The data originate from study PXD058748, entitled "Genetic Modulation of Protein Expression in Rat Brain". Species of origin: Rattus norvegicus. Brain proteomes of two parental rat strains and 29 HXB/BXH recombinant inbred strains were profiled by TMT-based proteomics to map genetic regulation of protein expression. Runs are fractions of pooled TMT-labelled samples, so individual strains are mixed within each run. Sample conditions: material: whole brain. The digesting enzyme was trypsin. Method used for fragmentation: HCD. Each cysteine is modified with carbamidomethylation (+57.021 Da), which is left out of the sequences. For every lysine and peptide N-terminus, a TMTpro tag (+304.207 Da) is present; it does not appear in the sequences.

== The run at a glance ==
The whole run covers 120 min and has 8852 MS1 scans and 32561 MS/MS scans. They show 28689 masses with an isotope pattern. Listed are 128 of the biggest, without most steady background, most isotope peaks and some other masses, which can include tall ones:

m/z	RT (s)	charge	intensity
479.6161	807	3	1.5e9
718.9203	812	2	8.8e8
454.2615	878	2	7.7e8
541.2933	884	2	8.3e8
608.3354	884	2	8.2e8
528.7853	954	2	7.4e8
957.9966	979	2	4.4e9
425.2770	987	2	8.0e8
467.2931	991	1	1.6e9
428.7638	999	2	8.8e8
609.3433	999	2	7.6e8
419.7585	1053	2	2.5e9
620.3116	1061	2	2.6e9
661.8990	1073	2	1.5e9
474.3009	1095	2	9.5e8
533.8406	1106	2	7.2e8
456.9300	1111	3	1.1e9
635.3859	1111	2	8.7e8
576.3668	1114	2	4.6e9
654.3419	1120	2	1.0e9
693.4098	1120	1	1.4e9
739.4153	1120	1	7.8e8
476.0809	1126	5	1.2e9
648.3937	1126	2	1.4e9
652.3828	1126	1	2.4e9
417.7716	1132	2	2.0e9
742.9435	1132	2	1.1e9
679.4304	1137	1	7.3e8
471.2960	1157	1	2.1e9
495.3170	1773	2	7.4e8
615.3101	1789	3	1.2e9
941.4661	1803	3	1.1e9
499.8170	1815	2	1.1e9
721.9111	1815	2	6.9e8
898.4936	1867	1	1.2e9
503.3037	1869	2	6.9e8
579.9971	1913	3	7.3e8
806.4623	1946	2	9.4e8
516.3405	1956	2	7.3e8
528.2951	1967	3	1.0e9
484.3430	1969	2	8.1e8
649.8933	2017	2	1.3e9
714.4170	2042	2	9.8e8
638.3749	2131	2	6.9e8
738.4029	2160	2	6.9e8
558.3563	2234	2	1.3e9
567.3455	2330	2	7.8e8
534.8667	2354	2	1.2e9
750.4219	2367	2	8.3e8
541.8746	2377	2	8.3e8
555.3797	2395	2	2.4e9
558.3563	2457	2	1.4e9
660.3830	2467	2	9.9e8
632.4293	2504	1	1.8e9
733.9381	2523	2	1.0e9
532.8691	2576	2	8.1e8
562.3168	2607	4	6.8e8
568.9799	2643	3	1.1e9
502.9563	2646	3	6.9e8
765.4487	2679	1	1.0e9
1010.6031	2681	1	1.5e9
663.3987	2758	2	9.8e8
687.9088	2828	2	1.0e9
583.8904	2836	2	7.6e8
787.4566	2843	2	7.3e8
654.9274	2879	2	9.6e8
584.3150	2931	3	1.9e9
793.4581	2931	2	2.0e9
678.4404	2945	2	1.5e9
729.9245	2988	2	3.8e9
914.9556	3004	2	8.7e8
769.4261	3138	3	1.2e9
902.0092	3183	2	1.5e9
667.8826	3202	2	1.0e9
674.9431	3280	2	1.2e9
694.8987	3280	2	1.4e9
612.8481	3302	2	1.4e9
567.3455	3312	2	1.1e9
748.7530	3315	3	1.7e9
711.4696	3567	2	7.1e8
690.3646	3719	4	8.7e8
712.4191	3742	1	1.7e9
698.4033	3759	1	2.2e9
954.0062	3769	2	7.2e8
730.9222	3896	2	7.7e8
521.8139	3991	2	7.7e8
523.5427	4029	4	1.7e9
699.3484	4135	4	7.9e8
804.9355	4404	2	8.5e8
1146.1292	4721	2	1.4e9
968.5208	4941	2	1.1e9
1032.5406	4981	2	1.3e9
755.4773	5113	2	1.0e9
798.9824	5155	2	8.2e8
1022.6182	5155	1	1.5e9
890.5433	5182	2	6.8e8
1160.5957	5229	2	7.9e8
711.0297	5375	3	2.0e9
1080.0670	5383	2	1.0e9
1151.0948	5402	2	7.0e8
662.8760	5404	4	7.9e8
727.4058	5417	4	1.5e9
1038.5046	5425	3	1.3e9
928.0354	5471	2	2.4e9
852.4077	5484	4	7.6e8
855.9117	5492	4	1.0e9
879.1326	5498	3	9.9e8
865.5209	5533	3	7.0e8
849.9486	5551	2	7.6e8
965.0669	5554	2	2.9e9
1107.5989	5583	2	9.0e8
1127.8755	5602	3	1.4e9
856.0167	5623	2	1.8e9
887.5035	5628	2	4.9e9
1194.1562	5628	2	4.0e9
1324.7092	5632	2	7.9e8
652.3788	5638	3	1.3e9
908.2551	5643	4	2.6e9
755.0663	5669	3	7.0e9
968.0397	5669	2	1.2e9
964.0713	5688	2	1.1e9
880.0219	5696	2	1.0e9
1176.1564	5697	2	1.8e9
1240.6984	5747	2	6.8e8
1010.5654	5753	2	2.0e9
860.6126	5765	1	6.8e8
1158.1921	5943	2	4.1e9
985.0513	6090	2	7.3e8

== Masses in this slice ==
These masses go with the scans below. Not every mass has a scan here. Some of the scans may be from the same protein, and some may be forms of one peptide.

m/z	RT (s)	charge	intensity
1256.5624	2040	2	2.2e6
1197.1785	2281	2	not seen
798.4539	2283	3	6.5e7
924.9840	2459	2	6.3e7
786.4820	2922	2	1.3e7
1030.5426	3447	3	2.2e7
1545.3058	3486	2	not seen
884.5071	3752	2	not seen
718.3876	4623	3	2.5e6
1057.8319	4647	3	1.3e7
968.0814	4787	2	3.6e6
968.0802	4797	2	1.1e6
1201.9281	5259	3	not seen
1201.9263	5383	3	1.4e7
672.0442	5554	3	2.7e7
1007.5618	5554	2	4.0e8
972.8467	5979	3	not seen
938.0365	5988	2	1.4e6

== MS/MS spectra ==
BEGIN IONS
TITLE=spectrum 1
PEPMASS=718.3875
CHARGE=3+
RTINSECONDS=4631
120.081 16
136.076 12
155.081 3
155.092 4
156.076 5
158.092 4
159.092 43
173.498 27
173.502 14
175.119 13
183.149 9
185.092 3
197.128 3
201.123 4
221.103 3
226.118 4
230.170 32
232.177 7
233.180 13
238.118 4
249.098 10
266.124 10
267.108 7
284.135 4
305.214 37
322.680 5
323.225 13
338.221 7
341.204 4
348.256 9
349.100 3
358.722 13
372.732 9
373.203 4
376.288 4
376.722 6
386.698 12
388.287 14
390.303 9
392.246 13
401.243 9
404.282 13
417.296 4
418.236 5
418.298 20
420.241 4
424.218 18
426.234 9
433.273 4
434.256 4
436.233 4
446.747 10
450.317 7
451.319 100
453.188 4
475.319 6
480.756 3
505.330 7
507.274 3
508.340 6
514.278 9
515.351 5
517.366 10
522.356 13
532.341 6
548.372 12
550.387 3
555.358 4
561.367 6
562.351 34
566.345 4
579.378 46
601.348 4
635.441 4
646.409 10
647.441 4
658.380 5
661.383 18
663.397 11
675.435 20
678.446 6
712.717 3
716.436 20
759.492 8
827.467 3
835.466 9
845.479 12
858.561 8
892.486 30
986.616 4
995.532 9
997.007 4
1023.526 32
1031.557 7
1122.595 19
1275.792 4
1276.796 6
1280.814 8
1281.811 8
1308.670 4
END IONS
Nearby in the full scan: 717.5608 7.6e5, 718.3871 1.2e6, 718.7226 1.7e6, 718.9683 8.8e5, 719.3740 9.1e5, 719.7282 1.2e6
Plausible peptides:
1. SLGLCGMVWEHQK [0.99]
Ions assigned: 159.092 [immonium W]; 305.214 [tag ion]; 349.100 [internal-CGM]; 358.722 [y3^2]; 392.246 [b1]; 451.319 [y1]; 453.188 [internal-WEH]; 505.330 [b2]; 507.274 [y5-H2O^2]; 561.367 [y2-H2O]; 562.351 [b3]; 579.378 [y2]; 647.441 [a4]; 675.435 [b4]; 712.717 [parent-NH3^3]; 716.436 [y3]; 827.467 [y4-H2O]; 835.466 [b5]; 845.479 [y4]; 892.486 [b6]; 995.532 [a7]; 1023.526 [b7]; 1031.557 [y5]; 1122.595 [b8]; 1308.670 [b9]

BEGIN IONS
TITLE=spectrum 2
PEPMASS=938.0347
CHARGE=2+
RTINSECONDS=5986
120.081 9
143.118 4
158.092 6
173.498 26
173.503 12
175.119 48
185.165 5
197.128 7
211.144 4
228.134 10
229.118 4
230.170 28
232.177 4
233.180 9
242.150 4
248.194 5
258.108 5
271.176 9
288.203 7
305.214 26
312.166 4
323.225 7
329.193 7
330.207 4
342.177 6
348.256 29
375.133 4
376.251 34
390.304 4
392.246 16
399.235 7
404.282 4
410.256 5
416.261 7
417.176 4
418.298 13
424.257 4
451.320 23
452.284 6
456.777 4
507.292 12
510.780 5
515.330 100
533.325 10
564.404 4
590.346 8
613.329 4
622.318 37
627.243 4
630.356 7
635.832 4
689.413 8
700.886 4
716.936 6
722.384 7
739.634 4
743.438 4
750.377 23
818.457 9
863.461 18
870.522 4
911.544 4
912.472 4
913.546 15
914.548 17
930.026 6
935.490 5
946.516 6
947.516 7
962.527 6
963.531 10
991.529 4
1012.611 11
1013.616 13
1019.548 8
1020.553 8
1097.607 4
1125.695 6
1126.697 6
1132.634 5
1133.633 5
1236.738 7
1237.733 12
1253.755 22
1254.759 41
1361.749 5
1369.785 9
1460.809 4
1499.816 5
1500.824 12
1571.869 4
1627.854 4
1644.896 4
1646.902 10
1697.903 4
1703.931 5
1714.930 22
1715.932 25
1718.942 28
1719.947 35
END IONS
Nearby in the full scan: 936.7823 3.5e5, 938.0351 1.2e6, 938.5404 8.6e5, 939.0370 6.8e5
Plausible peptides:
1. AMDQLVGLLDVQLR [0.99]
Ions assigned: 158.092 [y1-NH3]; 175.119 [y1]; 271.176 [y2-NH3]; 288.203 [y2]; 305.214 [tag ion]; 348.256 [a1]; 375.133 [internal-MDQ]; 376.251 [b1]; 399.235 [y3-NH3]; 416.261 [y3]; 507.292 [b2]; 515.330 [y4]; 613.329 [y5-NH3]; 622.318 [b3]; 630.356 [y5]; 722.384 [a4]; 743.438 [y6]; 750.377 [b4]; 863.461 [b5]; 913.546 [y8]; 914.548 [y8+i]; 962.527 [b6]; 1012.611 [y9]; 1013.616 [y9+i]; 1019.548 [b7]; 1020.553 [b7+i]; 1125.695 [y10]; 1126.697 [y10+i]; 1132.634 [b8]; 1133.633 [b8+i]; 1236.738 [y11-NH3]; 1253.755 [y11]; 1499.816 [y13]

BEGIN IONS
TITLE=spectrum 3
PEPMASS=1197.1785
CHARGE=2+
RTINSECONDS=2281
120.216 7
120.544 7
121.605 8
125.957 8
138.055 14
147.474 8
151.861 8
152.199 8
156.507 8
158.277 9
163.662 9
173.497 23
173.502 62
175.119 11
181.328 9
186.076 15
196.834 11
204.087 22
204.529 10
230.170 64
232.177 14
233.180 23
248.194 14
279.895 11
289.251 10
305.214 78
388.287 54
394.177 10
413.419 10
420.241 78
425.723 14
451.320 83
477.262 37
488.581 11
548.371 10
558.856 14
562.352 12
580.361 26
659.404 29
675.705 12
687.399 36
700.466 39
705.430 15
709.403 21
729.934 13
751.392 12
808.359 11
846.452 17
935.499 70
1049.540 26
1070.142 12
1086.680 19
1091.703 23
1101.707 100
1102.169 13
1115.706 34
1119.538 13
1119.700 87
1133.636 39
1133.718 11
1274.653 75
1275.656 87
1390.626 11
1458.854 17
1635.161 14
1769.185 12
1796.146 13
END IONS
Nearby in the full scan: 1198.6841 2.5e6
Plausible peptides:
1. DGPLKPQNPEEEK [0.99]
Ions assigned: 305.214 [tag ion]; 420.241 [b1]; 451.320 [y1]; 477.262 [b2]; 562.352 [y2-H2O]; 580.361 [y2]; 659.404 [a4]; 687.399 [b4]; 700.466 [internal-GPLK]; 709.403 [y3]; 729.934 [b8^2]; 935.499 [y5]; 1049.540 [y6]; 1091.703 [a5]; 1119.700 [b5]; 1274.653 [y8]; 1275.656 [y8+i]; 1458.854 [b8]

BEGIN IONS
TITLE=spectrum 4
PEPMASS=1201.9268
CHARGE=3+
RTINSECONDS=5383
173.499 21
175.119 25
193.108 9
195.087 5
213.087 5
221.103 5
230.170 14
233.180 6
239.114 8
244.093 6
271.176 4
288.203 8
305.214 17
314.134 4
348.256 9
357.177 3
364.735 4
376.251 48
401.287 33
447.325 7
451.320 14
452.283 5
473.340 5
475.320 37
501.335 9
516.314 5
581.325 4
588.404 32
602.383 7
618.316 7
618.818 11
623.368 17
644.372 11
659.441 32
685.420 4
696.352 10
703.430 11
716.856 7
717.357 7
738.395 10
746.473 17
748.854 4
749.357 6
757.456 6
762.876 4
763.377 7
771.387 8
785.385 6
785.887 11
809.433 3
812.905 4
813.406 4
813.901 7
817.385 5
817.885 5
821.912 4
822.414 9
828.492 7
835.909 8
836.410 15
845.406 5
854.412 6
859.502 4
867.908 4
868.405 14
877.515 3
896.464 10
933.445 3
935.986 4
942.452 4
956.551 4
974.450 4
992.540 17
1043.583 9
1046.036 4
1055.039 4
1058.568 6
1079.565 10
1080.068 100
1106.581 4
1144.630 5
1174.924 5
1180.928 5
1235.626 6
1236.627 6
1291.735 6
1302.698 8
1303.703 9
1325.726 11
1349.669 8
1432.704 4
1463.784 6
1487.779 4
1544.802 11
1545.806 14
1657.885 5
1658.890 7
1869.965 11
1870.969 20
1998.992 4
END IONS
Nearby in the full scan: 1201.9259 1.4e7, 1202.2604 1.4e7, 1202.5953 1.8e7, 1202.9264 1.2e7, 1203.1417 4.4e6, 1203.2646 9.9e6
Plausible peptides:
1. AVLASMDNENM(ox)HTPDIGGQGTTSQAIQDIIR [0.99]
Ions assigned: 175.119 [y1]; 271.176 [y2-NH3]; 288.203 [y2]; 305.214 [tag ion]; 314.134 [internal-TPD]; 348.256 [a1]; 357.177 [internal-IQD]; 376.251 [b1]; 401.287 [y3]; 447.325 [a2]; 475.320 [b2]; 516.314 [y4]; 588.404 [b3]; 644.372 [y5]; 659.441 [b4]; 746.473 [b5]; 757.456 [y6]; 817.385 [b12^2]; 817.885 [b12^2+i]; 828.492 [y7]; 859.502 [b6-H2O]; 867.908 [b13^2]; 877.515 [b6]; 956.551 [y8]; 992.540 [b7]; 1043.583 [y9]; 1106.581 [b8]; 1144.630 [y10]; 1235.626 [b9]; 1236.627 [b9+i]; 1302.698 [y12]; 1303.703 [y12+i]; 1349.669 [b10]; 1432.704 [b11-CH4SO]; 1487.779 [y14]; 1544.802 [y15]; 1545.806 [y15+i]; 1657.885 [y16]; 1658.890 [y16+i]; 1869.965 [y18]; 1870.969 [y18+i]

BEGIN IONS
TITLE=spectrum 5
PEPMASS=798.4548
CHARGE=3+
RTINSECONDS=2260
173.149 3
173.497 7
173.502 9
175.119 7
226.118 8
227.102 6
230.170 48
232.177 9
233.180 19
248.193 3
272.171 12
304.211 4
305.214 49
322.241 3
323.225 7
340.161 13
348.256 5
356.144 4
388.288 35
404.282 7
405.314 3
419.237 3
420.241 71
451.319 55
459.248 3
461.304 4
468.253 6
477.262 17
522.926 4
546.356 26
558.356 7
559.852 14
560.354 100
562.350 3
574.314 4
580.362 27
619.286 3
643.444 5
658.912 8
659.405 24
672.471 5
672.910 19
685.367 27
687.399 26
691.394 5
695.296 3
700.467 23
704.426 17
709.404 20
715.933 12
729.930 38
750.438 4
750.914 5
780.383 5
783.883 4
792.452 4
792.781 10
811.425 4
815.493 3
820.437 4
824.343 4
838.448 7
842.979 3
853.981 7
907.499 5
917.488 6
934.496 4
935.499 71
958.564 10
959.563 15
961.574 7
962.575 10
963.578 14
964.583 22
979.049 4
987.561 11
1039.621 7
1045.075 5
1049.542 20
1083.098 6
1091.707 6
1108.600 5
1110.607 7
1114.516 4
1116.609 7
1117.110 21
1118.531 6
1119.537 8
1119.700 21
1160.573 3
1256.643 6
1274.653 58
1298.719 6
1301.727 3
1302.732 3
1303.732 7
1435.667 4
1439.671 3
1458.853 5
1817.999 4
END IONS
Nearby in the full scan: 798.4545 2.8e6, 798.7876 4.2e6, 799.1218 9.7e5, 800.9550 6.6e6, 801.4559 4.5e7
Same neutral mass as scan 3, at another charge and at about the same time. The peaks in common include that scan's b8, b8^2, y1, y2, y3, y5, y6 and y8.
Plausible peptides:
1. DGPLKPQNPEEEK [0.99]
Ions assigned: 226.118 [internal-PQ]; 227.102 [internal-PE]; 305.214 [tag ion]; 340.161 [internal-PQN]; 356.144 [internal-PEE]; 420.241 [b1]; 451.319 [y1]; 459.248 [b2-H2O]; 468.253 [y5^2]; 477.262 [b2]; 560.354 [b5^2]; 562.350 [y2-H2O]; 574.314 [b3]; 580.362 [y2]; 643.444 [internal-PLK]; 659.405 [a4]; 672.910 [b7^2]; 687.399 [b4]; 691.394 [y3-H2O]; 695.296 [internal-PQNPEE]; 700.467 [internal-GPLK]; 709.404 [y3]; 729.930 [b8^2]; 792.452 [parent-H2O^3]; 792.781 [parent-NH3^3]; 820.437 [y4-H2O]; 838.448 [y4]; 842.979 [b10^2]; 853.981 [y9^2]; 907.499 [b11^2]; 917.488 [y5-H2O]; 935.499 [y5]; 979.049 [y12-NH3^2]; 987.561 [y12^2]; 1049.542 [y6]; 1091.707 [a5]; 1119.700 [b5]; 1160.573 [y7-NH3]; 1256.643 [y8-H2O]; 1274.653 [y8]; 1458.853 [b8]

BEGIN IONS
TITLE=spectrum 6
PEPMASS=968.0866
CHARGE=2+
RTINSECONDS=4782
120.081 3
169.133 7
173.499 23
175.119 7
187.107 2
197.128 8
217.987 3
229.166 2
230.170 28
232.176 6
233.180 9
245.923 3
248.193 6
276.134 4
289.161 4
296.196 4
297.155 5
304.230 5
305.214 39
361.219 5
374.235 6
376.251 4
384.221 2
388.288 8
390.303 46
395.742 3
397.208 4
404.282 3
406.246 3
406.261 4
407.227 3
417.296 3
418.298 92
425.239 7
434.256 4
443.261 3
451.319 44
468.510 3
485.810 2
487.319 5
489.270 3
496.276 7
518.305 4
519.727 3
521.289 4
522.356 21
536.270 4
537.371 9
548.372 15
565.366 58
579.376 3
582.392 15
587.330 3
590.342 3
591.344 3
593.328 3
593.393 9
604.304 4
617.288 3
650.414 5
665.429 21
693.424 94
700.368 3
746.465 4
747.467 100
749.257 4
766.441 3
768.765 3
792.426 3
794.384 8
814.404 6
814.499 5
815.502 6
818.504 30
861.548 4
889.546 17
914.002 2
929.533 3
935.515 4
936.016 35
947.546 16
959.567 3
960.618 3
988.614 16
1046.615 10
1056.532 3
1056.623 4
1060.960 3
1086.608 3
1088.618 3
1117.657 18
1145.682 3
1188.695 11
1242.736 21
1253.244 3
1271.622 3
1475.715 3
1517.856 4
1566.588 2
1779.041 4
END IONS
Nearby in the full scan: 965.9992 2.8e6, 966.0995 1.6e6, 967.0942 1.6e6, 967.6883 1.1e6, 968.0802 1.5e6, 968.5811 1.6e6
Plausible peptides:
1. IFQPVVEAPGAAK [0.90]
Ions assigned: 120.081 [immonium F]; 169.133 [internal-PV-CO]; 197.128 [internal-PV]; 276.134 [internal-FQ]; 296.196 [internal-PVV]; 297.155 [internal-APGA]; 305.214 [tag ion]; 390.303 [a1]; 397.208 [internal-VEAP]; 418.298 [b1]; 425.239 [internal-PVVE]; 451.319 [y1]; 496.276 [internal-PVVEA]; 522.356 [y2]; 537.371 [a2]; 565.366 [b2]; 593.328 [internal-PVVEAP]; 593.393 [y3]; 650.414 [y4]; 665.429 [a3]; 693.424 [b3]; 747.467 [y5]; 818.504 [y6]; 861.548 [a5]; 889.546 [b5]; 929.533 [y7-H2O]; 947.546 [y7]; 959.567 [parent-NH3^2]; 960.618 [a6]; 988.614 [b6]; 1046.615 [y8]; 1117.657 [b7]; 1145.682 [y9]; 1188.695 [b8]; 1242.736 [y10]; 1517.856 [y12]

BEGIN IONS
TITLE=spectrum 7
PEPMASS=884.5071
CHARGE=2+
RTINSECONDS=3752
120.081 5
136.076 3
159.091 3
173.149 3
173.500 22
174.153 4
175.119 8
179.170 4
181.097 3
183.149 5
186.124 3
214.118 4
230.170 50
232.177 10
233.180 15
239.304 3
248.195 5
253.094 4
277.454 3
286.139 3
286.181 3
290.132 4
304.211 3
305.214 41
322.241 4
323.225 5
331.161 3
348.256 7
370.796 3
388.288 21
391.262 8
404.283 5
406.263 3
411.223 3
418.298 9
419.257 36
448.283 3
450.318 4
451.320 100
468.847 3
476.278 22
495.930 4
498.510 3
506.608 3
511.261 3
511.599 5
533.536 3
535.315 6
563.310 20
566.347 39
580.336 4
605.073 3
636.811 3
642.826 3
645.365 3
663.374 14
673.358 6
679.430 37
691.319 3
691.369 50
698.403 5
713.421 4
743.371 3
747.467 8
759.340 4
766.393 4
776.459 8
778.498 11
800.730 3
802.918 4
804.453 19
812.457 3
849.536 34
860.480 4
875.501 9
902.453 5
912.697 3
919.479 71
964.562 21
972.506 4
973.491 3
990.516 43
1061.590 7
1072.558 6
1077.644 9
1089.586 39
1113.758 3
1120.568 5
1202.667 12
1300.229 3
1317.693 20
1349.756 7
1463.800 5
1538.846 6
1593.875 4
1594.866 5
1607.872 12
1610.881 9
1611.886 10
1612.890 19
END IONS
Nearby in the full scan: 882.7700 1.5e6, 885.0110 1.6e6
Plausible peptides:
1. NGSQIDAVLDK [0.99]
Ions assigned: 286.139 [internal-DAV]; 305.214 [tag ion]; 391.262 [a1]; 419.257 [b1]; 448.283 [a2]; 451.320 [y1]; 476.278 [b2]; 535.315 [a3]; 563.310 [b3]; 566.347 [y2]; 663.374 [a4]; 673.358 [b4-H2O]; 679.430 [y3]; 691.369 [b4]; 776.459 [a5]; 778.498 [y4]; 804.453 [b5]; 849.536 [y5]; 875.501 [parent-H2O^2]; 902.453 [b6-NH3]; 919.479 [b6]; 964.562 [y6]; 972.506 [b7-H2O]; 973.491 [b7-NH3]; 990.516 [b7]; 1061.590 [a8]; 1072.558 [b8-NH3]; 1077.644 [y7]; 1089.586 [b8]; 1202.667 [b9]; 1317.693 [b10]; 1349.756 [y10]

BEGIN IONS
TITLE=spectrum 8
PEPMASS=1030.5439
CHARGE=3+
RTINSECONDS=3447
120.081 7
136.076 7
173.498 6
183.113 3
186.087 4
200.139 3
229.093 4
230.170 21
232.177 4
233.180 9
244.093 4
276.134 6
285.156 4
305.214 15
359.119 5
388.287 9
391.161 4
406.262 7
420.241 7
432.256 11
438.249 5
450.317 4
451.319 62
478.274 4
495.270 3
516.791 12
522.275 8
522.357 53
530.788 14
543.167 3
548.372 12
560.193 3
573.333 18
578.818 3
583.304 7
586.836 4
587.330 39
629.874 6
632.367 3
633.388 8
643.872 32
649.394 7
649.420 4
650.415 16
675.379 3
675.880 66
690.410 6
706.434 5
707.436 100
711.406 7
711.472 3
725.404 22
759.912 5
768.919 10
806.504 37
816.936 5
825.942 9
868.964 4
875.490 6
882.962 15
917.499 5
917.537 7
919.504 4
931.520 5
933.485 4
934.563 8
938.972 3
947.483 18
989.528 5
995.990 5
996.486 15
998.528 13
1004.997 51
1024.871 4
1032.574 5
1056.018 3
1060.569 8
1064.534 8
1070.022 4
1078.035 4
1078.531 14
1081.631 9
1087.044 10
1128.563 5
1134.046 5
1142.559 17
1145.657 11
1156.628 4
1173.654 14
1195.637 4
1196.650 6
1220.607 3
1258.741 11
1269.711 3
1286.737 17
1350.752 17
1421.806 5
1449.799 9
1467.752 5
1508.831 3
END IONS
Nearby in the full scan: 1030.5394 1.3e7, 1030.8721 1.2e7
Plausible peptides:
1. TSRPENAIIYSNNEDFQVGQAK [0.99]
Ions assigned: 120.081 [immonium F]; 136.076 [immonium Y]; 186.087 [internal-NA]; 229.093 [internal-NN]; 244.093 [internal-EN]; 276.134 [internal-FQ]; 285.156 [internal-QVG]; 305.214 [tag ion]; 359.119 [internal-NED]; 391.161 [internal-DFQ]; 406.262 [b1]; 438.249 [b5^2]; 451.319 [y1]; 495.270 [b6^2]; 522.275 [b7-NH3^2]; 522.357 [y2]; 530.788 [b7^2]; 578.818 [b8-NH3^2]; 587.330 [b8^2]; 632.367 [b3-NH3]; 633.388 [y3-NH3]; 643.872 [b9^2]; 649.394 [b3]; 650.415 [y3]; 690.410 [y4-NH3]; 707.436 [y4]; 725.404 [b10^2]; 759.912 [b11-H2O^2]; 768.919 [b11^2]; 806.504 [y5]; 816.936 [b12-H2O^2]; 825.942 [b12^2]; 875.490 [b5]; 882.962 [b13^2]; 917.537 [y6-NH3]; 934.563 [y6]; 938.972 [b14-NH3^2]; 947.483 [b14^2]; 989.528 [b6]; 995.990 [b15-H2O^2]; 996.486 [b15-NH3^2]; 1004.997 [b15^2]; 1024.871 [parent-NH3^3]; 1032.574 [a7]; 1060.569 [b7]; 1070.022 [b16-NH3^2]; 1078.531 [b16^2]; 1081.631 [y7]; 1134.046 [b17-NH3^2]; 1142.559 [b17^2]; 1145.657 [a8]; 1156.628 [b8-NH3]; 1173.654 [b8]; 1196.650 [y8]; 1220.607 [b19^2]; 1258.741 [a9]; 1269.711 [b9-NH3]; 1286.737 [b9]; 1421.806 [a10]; 1449.799 [b10]

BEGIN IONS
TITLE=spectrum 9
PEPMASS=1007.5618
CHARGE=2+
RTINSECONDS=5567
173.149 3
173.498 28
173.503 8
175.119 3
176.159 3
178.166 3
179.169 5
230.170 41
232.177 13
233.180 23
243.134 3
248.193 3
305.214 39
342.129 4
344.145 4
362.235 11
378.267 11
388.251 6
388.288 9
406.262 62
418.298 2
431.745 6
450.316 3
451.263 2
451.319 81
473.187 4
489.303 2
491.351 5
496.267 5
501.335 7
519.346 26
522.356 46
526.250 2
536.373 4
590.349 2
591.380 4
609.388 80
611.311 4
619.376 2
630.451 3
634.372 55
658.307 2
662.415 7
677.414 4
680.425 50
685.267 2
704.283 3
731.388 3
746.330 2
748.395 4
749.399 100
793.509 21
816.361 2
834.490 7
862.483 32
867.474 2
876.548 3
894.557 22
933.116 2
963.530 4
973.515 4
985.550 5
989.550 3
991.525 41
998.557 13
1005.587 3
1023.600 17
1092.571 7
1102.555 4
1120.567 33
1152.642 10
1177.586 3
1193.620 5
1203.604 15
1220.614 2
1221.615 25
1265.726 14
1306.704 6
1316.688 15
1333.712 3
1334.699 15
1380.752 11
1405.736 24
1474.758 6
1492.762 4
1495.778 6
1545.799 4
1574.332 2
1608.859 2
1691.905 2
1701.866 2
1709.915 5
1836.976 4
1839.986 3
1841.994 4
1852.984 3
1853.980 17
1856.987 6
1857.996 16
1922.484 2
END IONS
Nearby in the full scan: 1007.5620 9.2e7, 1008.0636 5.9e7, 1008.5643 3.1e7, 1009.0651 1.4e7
Plausible peptides:
1. TIDDLEETLASAK [0.99]
Ions assigned: 243.134 [internal-LE]; 305.214 [tag ion]; 344.145 [internal-IDD]; 378.267 [a1]; 406.262 [b1]; 451.319 [y1]; 473.187 [internal-DDLE]; 491.351 [a2]; 501.335 [b2-H2O]; 519.346 [b2]; 522.356 [y2]; 591.380 [y3-H2O]; 609.388 [y3]; 634.372 [b3]; 662.415 [y4-H2O]; 680.425 [y4]; 731.388 [b4-H2O]; 748.395 [y11^2]; 749.399 [b4]; 793.509 [y5]; 834.490 [a5]; 862.483 [b5]; 876.548 [y6-H2O]; 894.557 [y6]; 963.530 [a6]; 973.515 [b6-H2O]; 991.525 [b6]; 998.557 [parent-H2O^2]; 1005.587 [y7-H2O]; 1023.600 [y7]; 1092.571 [a7]; 1102.555 [b7-H2O]; 1120.567 [b7]; 1152.642 [y8]; 1193.620 [a8]; 1203.604 [b8-H2O]; 1221.615 [b8]; 1265.726 [y9]; 1306.704 [a9]; 1316.688 [b9-H2O]; 1334.699 [b9]; 1380.752 [y10]; 1405.736 [b10]; 1474.758 [b11-H2O]; 1492.762 [b11]; 1495.778 [y11]; 1545.799 [b12-H2O]; 1608.859 [y12]

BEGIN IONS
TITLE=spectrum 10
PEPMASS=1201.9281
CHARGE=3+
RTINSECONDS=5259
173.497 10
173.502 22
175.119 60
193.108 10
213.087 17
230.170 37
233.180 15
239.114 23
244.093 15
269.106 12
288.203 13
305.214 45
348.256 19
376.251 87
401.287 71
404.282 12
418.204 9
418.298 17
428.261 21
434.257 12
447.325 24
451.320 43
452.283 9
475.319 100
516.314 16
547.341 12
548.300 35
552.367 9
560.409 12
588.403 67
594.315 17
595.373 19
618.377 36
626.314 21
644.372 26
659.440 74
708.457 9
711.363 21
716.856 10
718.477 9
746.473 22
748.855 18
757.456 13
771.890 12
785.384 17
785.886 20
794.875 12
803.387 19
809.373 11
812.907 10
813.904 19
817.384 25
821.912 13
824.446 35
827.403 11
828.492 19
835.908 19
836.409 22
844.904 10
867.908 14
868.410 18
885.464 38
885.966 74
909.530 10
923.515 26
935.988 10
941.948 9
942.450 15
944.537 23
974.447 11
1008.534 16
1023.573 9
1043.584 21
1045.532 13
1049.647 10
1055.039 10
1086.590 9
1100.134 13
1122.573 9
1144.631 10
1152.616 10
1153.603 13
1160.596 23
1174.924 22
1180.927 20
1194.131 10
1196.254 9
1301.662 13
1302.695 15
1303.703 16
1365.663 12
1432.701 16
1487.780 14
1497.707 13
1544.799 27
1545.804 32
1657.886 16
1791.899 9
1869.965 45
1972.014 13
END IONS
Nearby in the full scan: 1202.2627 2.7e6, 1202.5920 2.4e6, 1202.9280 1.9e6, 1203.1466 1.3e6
The same precursor as scan 4, but 2 min earlier. A modification may sit on another residue here, which would move the fragments between the two sites. Recurring here: that scan's y7, y9, y10, y12, y14, y15, y16 and y18.
Plausible peptides:
1. AVLASM(ox)DNENMHTPDIGGQGTTSQAIQDIIR [0.99]
Ions assigned: 175.119 [y1]; 213.087 [internal-PD]; 239.114 [internal-HT]; 244.093 [internal-NE]; 269.106 [internal-MH]; 288.203 [y2]; 305.214 [tag ion]; 348.256 [a1]; 376.251 [b1]; 401.287 [y3]; 447.325 [a2]; 475.319 [b2]; 516.314 [y4]; 560.409 [a3]; 588.403 [b3]; 644.372 [y5]; 659.440 [b4]; 718.477 [a5]; 746.473 [b5]; 757.456 [y6]; 817.384 [b12^2]; 828.492 [y7]; 867.908 [b13^2]; 868.410 [b13^2+i]; 944.537 [b7-CH4SO]; 1008.534 [b7]; 1043.584 [y9]; 1045.532 [y20-H2O^2]; 1122.573 [b8]; 1144.631 [y10]; 1196.254 [parent-NH3^3]; 1301.662 [b10-CH4SO]; 1302.695 [y12]; 1303.703 [y12+i]; 1365.663 [b10]; 1432.701 [b11-CH4SO]; 1487.780 [y14]; 1544.799 [y15]; 1545.804 [y15+i]; 1657.886 [y16]; 1869.965 [y18]
Probably co-isolated: GADYLVTEVENGGSLGSK [z=2] - 451.320 [y1]; 548.300 [b3]; 595.373 [y3]; 708.457 [y4]; 711.363 [b4]; 824.446 [b5]; 909.530 [y7]; 923.515 [b6]; 1023.573 [y8]; 1152.616 [y9]; 1153.603 [b8]; 1972.014 [y16]

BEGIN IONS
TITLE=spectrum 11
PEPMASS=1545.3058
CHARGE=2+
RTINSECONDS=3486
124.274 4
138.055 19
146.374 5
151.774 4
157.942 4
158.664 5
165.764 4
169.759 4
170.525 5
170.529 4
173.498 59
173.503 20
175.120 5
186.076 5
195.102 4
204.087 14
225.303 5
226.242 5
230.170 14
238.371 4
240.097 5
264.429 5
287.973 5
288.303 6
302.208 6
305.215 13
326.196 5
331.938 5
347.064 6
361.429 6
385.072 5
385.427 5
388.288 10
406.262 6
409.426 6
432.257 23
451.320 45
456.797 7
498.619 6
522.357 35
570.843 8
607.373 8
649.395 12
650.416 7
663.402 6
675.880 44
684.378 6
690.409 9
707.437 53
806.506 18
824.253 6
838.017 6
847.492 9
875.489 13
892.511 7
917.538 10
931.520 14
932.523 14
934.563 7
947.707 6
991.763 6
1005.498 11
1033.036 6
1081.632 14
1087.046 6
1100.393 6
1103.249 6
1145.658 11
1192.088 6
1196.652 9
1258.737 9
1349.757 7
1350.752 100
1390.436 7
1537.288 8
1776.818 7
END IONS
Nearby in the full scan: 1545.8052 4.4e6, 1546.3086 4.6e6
The same neutral mass as scan 8, at another charge. Shared peaks include scan 8's y1, y2, y3, y4, y5, y6, y7 and y8.
Plausible peptides:
1. TSRPENAIIYSNNEDFQVGQAK [0.99]
Ions assigned: 305.215 [tag ion]; 406.262 [b1]; 451.320 [y1]; 522.357 [y2]; 649.395 [b3]; 650.416 [y3]; 690.409 [y4-NH3]; 707.437 [y4]; 806.506 [y5]; 847.492 [a5]; 875.489 [b5]; 917.538 [y6-NH3]; 934.563 [y6]; 1081.632 [y7]; 1192.088 [b18^2]; 1196.652 [y8]

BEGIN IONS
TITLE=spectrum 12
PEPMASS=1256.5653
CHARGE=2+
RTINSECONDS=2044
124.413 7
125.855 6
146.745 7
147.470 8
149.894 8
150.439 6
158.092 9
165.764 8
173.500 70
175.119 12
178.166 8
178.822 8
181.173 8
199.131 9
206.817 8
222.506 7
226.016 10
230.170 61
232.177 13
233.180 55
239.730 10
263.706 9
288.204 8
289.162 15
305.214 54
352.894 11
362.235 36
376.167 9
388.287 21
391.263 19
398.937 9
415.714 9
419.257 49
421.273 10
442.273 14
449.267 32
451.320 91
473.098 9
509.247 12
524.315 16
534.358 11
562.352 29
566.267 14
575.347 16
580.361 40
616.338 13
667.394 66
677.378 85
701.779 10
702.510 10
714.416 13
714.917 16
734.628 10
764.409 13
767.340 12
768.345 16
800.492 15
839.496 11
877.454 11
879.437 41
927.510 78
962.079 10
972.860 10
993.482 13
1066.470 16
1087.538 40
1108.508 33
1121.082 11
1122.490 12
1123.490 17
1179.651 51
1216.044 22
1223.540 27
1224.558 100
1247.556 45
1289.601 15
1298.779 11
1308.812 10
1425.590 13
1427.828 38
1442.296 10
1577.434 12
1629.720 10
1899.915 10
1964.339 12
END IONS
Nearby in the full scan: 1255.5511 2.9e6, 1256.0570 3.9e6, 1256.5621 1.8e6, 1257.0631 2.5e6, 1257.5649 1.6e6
Plausible peptides:
1. GSLDSDNDDSDCPYSEK [0.99]
Ions assigned: 305.214 [tag ion]; 362.235 [b1]; 421.273 [a2]; 449.267 [b2]; 451.320 [y1]; 534.358 [a3]; 562.352 [b3]; 580.361 [y2]; 667.394 [y3]; 677.378 [b4]; 764.409 [b5]; 879.437 [b6]; 927.510 [y5]; 993.482 [b7]; 1087.538 [y6]; 1108.508 [b8]; 1223.540 [b9]; 1247.556 [parent-H2O^2]; 1289.601 [y8]; 1425.590 [b11]

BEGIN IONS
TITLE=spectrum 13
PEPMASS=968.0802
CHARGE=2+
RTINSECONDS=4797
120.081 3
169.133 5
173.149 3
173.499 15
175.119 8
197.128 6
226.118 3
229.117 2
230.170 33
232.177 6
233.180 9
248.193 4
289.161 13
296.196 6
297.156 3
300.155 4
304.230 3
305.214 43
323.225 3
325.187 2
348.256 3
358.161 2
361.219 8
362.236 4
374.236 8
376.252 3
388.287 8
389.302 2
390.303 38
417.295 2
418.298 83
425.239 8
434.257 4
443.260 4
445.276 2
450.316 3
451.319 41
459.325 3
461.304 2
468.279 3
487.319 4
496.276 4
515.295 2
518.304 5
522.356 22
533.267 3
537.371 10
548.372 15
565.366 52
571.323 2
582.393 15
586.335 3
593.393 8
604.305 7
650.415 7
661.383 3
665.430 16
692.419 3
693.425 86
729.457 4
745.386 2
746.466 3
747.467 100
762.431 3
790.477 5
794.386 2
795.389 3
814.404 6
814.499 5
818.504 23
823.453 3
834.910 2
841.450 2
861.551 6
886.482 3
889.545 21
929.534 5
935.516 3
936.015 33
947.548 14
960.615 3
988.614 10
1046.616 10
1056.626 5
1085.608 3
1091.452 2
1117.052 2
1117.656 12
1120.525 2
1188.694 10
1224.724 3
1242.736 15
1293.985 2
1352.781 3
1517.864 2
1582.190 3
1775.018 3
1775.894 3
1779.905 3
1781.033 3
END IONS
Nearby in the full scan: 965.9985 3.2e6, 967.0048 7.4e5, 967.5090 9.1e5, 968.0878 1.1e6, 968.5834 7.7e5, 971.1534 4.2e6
The same precursor as scan 6 and at about the same time. The peaks in common include scan 6's y3, y4, y5, y6, y7, y8, y10 and y12.
Plausible peptides:
1. IFQPVVEAPGAAK [0.99]
Ions assigned: 120.081 [immonium F]; 169.133 [internal-PV-CO]; 197.128 [internal-PV]; 226.118 [internal-QP]; 229.117 [internal-VE]; 296.196 [internal-PVV]; 297.156 [internal-APGA]; 300.155 [internal-VEA]; 305.214 [tag ion]; 325.187 [internal-QPV]; 390.303 [a1]; 418.298 [b1]; 425.239 [internal-PVVE]; 451.319 [y1]; 496.276 [internal-PVVEA]; 515.295 [y8-NH3^2]; 522.356 [y2]; 537.371 [a2]; 565.366 [b2]; 593.393 [y3]; 650.415 [y4]; 665.430 [a3]; 693.425 [b3]; 747.467 [y5]; 790.477 [b4]; 818.504 [y6]; 861.551 [a5]; 889.545 [b5]; 929.534 [y7-H2O]; 947.548 [y7]; 960.615 [a6]; 988.614 [b6]; 1046.616 [y8]; 1117.656 [b7]; 1188.694 [b8]; 1224.724 [y10-H2O]; 1242.736 [y10]; 1352.781 [y11-H2O]; 1517.864 [y12]

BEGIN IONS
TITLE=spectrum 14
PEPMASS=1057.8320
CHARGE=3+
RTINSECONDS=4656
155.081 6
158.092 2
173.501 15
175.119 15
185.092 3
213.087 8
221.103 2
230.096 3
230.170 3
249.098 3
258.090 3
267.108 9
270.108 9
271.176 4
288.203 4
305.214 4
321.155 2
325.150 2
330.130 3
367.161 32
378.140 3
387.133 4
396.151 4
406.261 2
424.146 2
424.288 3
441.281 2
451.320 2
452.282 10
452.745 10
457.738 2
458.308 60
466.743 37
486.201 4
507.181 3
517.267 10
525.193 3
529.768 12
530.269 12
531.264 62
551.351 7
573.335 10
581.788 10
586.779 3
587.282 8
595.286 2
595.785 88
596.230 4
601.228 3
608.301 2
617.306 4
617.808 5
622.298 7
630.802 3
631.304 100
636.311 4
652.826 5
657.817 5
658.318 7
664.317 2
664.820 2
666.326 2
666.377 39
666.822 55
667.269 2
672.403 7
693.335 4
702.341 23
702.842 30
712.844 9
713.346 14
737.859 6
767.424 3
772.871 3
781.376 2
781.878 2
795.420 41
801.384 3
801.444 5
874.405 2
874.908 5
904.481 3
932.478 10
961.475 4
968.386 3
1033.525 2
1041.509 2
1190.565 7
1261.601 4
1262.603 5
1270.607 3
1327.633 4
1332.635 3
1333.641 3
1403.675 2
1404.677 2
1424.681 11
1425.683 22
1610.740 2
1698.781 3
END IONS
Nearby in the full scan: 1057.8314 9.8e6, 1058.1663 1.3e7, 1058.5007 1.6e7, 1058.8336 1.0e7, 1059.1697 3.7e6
Plausible peptides:
1. FVDEHEEAAAASGEPGPDPCEVDGLLR [0.99]
Ions assigned: 155.081 [internal-PG]; 158.092 [y1-NH3]; 175.119 [y1]; 185.092 [internal-PD-CO]; 213.087 [internal-PD]; 230.096 [internal-PC-CO]; 249.098 [internal-EH-H2O]; 258.090 [internal-PC]; 267.108 [internal-EH]; 270.108 [internal-GPD]; 271.176 [y2-NH3]; 288.203 [y2]; 305.214 [tag ion]; 330.130 [internal-EEA]; 367.161 [internal-PGPD]; 378.140 [internal-EHE-H2O]; 387.133 [internal-PCE]; 396.151 [internal-EHE]; 424.288 [a1]; 441.281 [y4-NH3]; 452.282 [b1]; 457.738 [b5-H2O^2]; 458.308 [y4]; 466.743 [b5^2]; 486.201 [internal-PCEV]; 525.193 [internal-EHEE]; 529.768 [y9^2]; 530.269 [y9^2+i]; 531.264 [b6^2]; 551.351 [b2]; 573.335 [y5]; 586.779 [b7-H2O^2]; 587.282 [y10^2]; 595.785 [b7^2]; 601.228 [internal-PCEVD]; 622.298 [b8-H2O^2]; 631.304 [b8^2]; 657.817 [b9-H2O^2]; 658.318 [b9-H2O^2+i]; 664.317 [y12^2]; 664.820 [y12^2+i]; 666.377 [b3]; 666.822 [b9^2]; 672.403 [y6]; 693.335 [b10-H2O^2]; 702.341 [b10^2]; 702.842 [b10^2+i]; 712.844 [y13^2]; 713.346 [y13^2+i]; 737.859 [b11^2]; 767.424 [a4]; 781.376 [b12^2]; 781.878 [b12^2+i]; 795.420 [b4]; 801.444 [y7]; 874.405 [b14^2]; 874.908 [b14^2+i]; 904.481 [a5]; 932.478 [b5]; 961.475 [y8]; 1041.509 [y9-NH3]; 1190.565 [b7]; 1261.601 [b8]; 1262.603 [b8+i]; 1270.607 [y11]; 1327.633 [y12]; 1332.635 [b9]; 1333.641 [b9+i]; 1403.675 [b10]; 1404.677 [b10+i]; 1424.681 [y13]; 1610.740 [y15]

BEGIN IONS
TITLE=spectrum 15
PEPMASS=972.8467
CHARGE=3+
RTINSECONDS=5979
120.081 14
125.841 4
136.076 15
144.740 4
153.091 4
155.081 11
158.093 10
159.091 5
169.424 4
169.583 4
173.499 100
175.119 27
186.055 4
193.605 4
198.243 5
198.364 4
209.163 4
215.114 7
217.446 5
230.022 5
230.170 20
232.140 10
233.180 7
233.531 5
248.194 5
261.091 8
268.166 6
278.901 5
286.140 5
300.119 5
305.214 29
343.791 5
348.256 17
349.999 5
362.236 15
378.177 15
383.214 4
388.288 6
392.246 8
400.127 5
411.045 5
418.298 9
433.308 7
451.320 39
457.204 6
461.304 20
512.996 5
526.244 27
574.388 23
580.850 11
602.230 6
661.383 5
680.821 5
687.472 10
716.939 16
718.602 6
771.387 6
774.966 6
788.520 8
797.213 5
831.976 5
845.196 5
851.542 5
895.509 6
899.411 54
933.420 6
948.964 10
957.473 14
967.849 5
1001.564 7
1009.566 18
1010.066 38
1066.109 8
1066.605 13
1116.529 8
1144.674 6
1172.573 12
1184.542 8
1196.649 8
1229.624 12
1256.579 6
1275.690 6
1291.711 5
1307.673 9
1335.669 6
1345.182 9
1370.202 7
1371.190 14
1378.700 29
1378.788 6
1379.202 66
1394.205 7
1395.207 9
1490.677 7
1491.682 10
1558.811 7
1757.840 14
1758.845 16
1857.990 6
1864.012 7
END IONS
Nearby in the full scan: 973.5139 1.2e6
Plausible peptides:
1. GVILTSERPGIFSAGLDLMEMYGR [0.99]
Ions assigned: 120.081 [immonium F]; 136.076 [immonium Y]; 158.093 [y1-NH3]; 175.119 [y1]; 215.114 [y2-NH3]; 232.140 [y2]; 268.166 [internal-PGI]; 286.140 [internal-GLD]; 305.214 [tag ion]; 362.236 [b1]; 378.177 [y3-NH3]; 433.308 [a2]; 461.304 [b2]; 526.244 [y4]; 574.388 [b3]; 580.850 [b8^2]; 687.472 [b4]; 788.520 [b5]; 895.509 [b15^2]; 899.411 [y7]; 1009.566 [b17^2]; 1010.066 [b17^2+i]; 1066.109 [b18^2]; 1066.605 [b18^2+i]; 1184.542 [y10]

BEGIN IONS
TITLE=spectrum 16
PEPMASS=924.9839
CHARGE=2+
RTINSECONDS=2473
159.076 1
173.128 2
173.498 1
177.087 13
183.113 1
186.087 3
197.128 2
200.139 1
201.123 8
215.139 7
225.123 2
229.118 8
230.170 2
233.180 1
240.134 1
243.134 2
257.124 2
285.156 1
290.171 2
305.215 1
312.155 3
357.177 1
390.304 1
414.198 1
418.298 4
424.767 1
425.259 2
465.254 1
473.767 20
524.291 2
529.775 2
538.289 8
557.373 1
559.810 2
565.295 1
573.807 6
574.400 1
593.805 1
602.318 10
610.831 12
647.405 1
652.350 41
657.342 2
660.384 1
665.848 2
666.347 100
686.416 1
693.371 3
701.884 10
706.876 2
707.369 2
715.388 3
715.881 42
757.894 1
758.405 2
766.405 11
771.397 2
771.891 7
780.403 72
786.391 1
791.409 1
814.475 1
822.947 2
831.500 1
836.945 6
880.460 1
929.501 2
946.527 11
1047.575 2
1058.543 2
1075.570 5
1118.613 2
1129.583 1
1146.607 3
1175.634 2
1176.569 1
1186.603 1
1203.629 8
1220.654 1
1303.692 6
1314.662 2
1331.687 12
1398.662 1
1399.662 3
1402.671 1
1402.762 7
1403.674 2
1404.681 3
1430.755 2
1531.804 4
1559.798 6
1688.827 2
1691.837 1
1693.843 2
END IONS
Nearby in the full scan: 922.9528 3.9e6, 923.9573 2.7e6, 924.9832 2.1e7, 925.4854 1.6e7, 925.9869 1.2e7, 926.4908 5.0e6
Plausible peptides:
1. IREQDEAGQVEISA [0.99]
Ions assigned: 159.076 [y2-H2O]; 173.128 [internal-IS-CO]; 177.087 [y2]; 183.113 [internal-IS-H2O]; 186.087 [internal-GQ]; 201.123 [internal-IS]; 215.139 [internal-EI-CO]; 225.123 [internal-EI-H2O]; 229.118 [internal-VE]; 243.134 [internal-EI]; 257.124 [internal-AGQ]; 285.156 [internal-GQV]; 290.171 [y3]; 305.215 [tag ion]; 357.177 [internal-QVE]; 390.304 [a1]; 414.198 [internal-GQVE]; 418.298 [b1]; 557.373 [b2-NH3]; 565.295 [b7-NH3^2]; 573.807 [b7^2]; 574.400 [b2]; 593.805 [b8-NH3^2]; 602.318 [b8^2]; 657.342 [b9-H2O^2]; 666.347 [b9^2]; 686.416 [b3-NH3]; 706.876 [b10-H2O^2]; 707.369 [b10-NH3^2]; 715.881 [b10^2]; 771.397 [b11-H2O^2]; 771.891 [b11-NH3^2]; 780.403 [b11^2]; 814.475 [b4-NH3]; 831.500 [b4]; 836.945 [b12^2]; 880.460 [b13^2]; 929.501 [b5-NH3]; 946.527 [b5]; 1047.575 [a6]; 1058.543 [b6-NH3]; 1075.570 [b6]; 1118.613 [a7]; 1129.583 [b7-NH3]; 1146.607 [b7]; 1175.634 [a8]; 1186.603 [b8-NH3]; 1203.629 [b8]; 1303.692 [a9]; 1314.662 [b9-NH3]; 1331.687 [b9]; 1402.762 [a10]; 1430.755 [b10]; 1531.804 [a11]; 1559.798 [b11]

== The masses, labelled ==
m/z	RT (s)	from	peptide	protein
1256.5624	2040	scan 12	GSLDSDNDDSDCPYSEK	Slc4a4
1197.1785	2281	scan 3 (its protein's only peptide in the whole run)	DGPLKPQNPEEEK	Slc39a7 (rests on one peptide)
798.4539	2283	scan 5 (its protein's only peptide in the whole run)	DGPLKPQNPEEEK	Slc39a7 (rests on one peptide)
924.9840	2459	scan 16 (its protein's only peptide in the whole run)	IREQDEAGQVEISA	Hepacam (rests on one peptide)
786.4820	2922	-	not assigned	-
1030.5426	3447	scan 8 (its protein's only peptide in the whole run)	TSRPENAIIYSNNEDFQVGQAK	Tkt (rests on one peptide)
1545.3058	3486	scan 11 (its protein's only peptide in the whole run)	TSRPENAIIYSNNEDFQVGQAK	Tkt (rests on one peptide)
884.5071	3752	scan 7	NGSQIDAVLDK	Vps13c
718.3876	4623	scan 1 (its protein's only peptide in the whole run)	SLGLCGMVWEHQK	Complement C2 (Q7TP05) (rests on one peptide)
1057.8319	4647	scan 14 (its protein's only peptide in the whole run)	FVDEHEEAAAASGEPGPDPCEVDGLLR	Arpc5l (rests on one peptide)
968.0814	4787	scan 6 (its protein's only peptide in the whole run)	IFQPVVEAPGAAK	Dido1 (rests on one peptide)
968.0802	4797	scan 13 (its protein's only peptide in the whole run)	IFQPVVEAPGAAK	Dido1 (rests on one peptide)
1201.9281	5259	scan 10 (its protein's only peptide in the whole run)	AVLASM(ox)DNENMHTPDIGGQGTTSQAIQDIIR	Idh3g (rests on one peptide)
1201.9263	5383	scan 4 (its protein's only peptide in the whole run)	AVLASMDNENM(ox)HTPDIGGQGTTSQAIQDIIR	Idh3g (rests on one peptide)
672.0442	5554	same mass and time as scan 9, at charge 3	TIDDLEETLASAK	Tpm2
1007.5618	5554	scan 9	TIDDLEETLASAK	Tpm2
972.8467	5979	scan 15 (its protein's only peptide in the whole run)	GVILTSERPGIFSAGLDLMEMYGR	Eci1 (rests on one peptide)
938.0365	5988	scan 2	AMDQLVGLLDVQLR	Adgrl3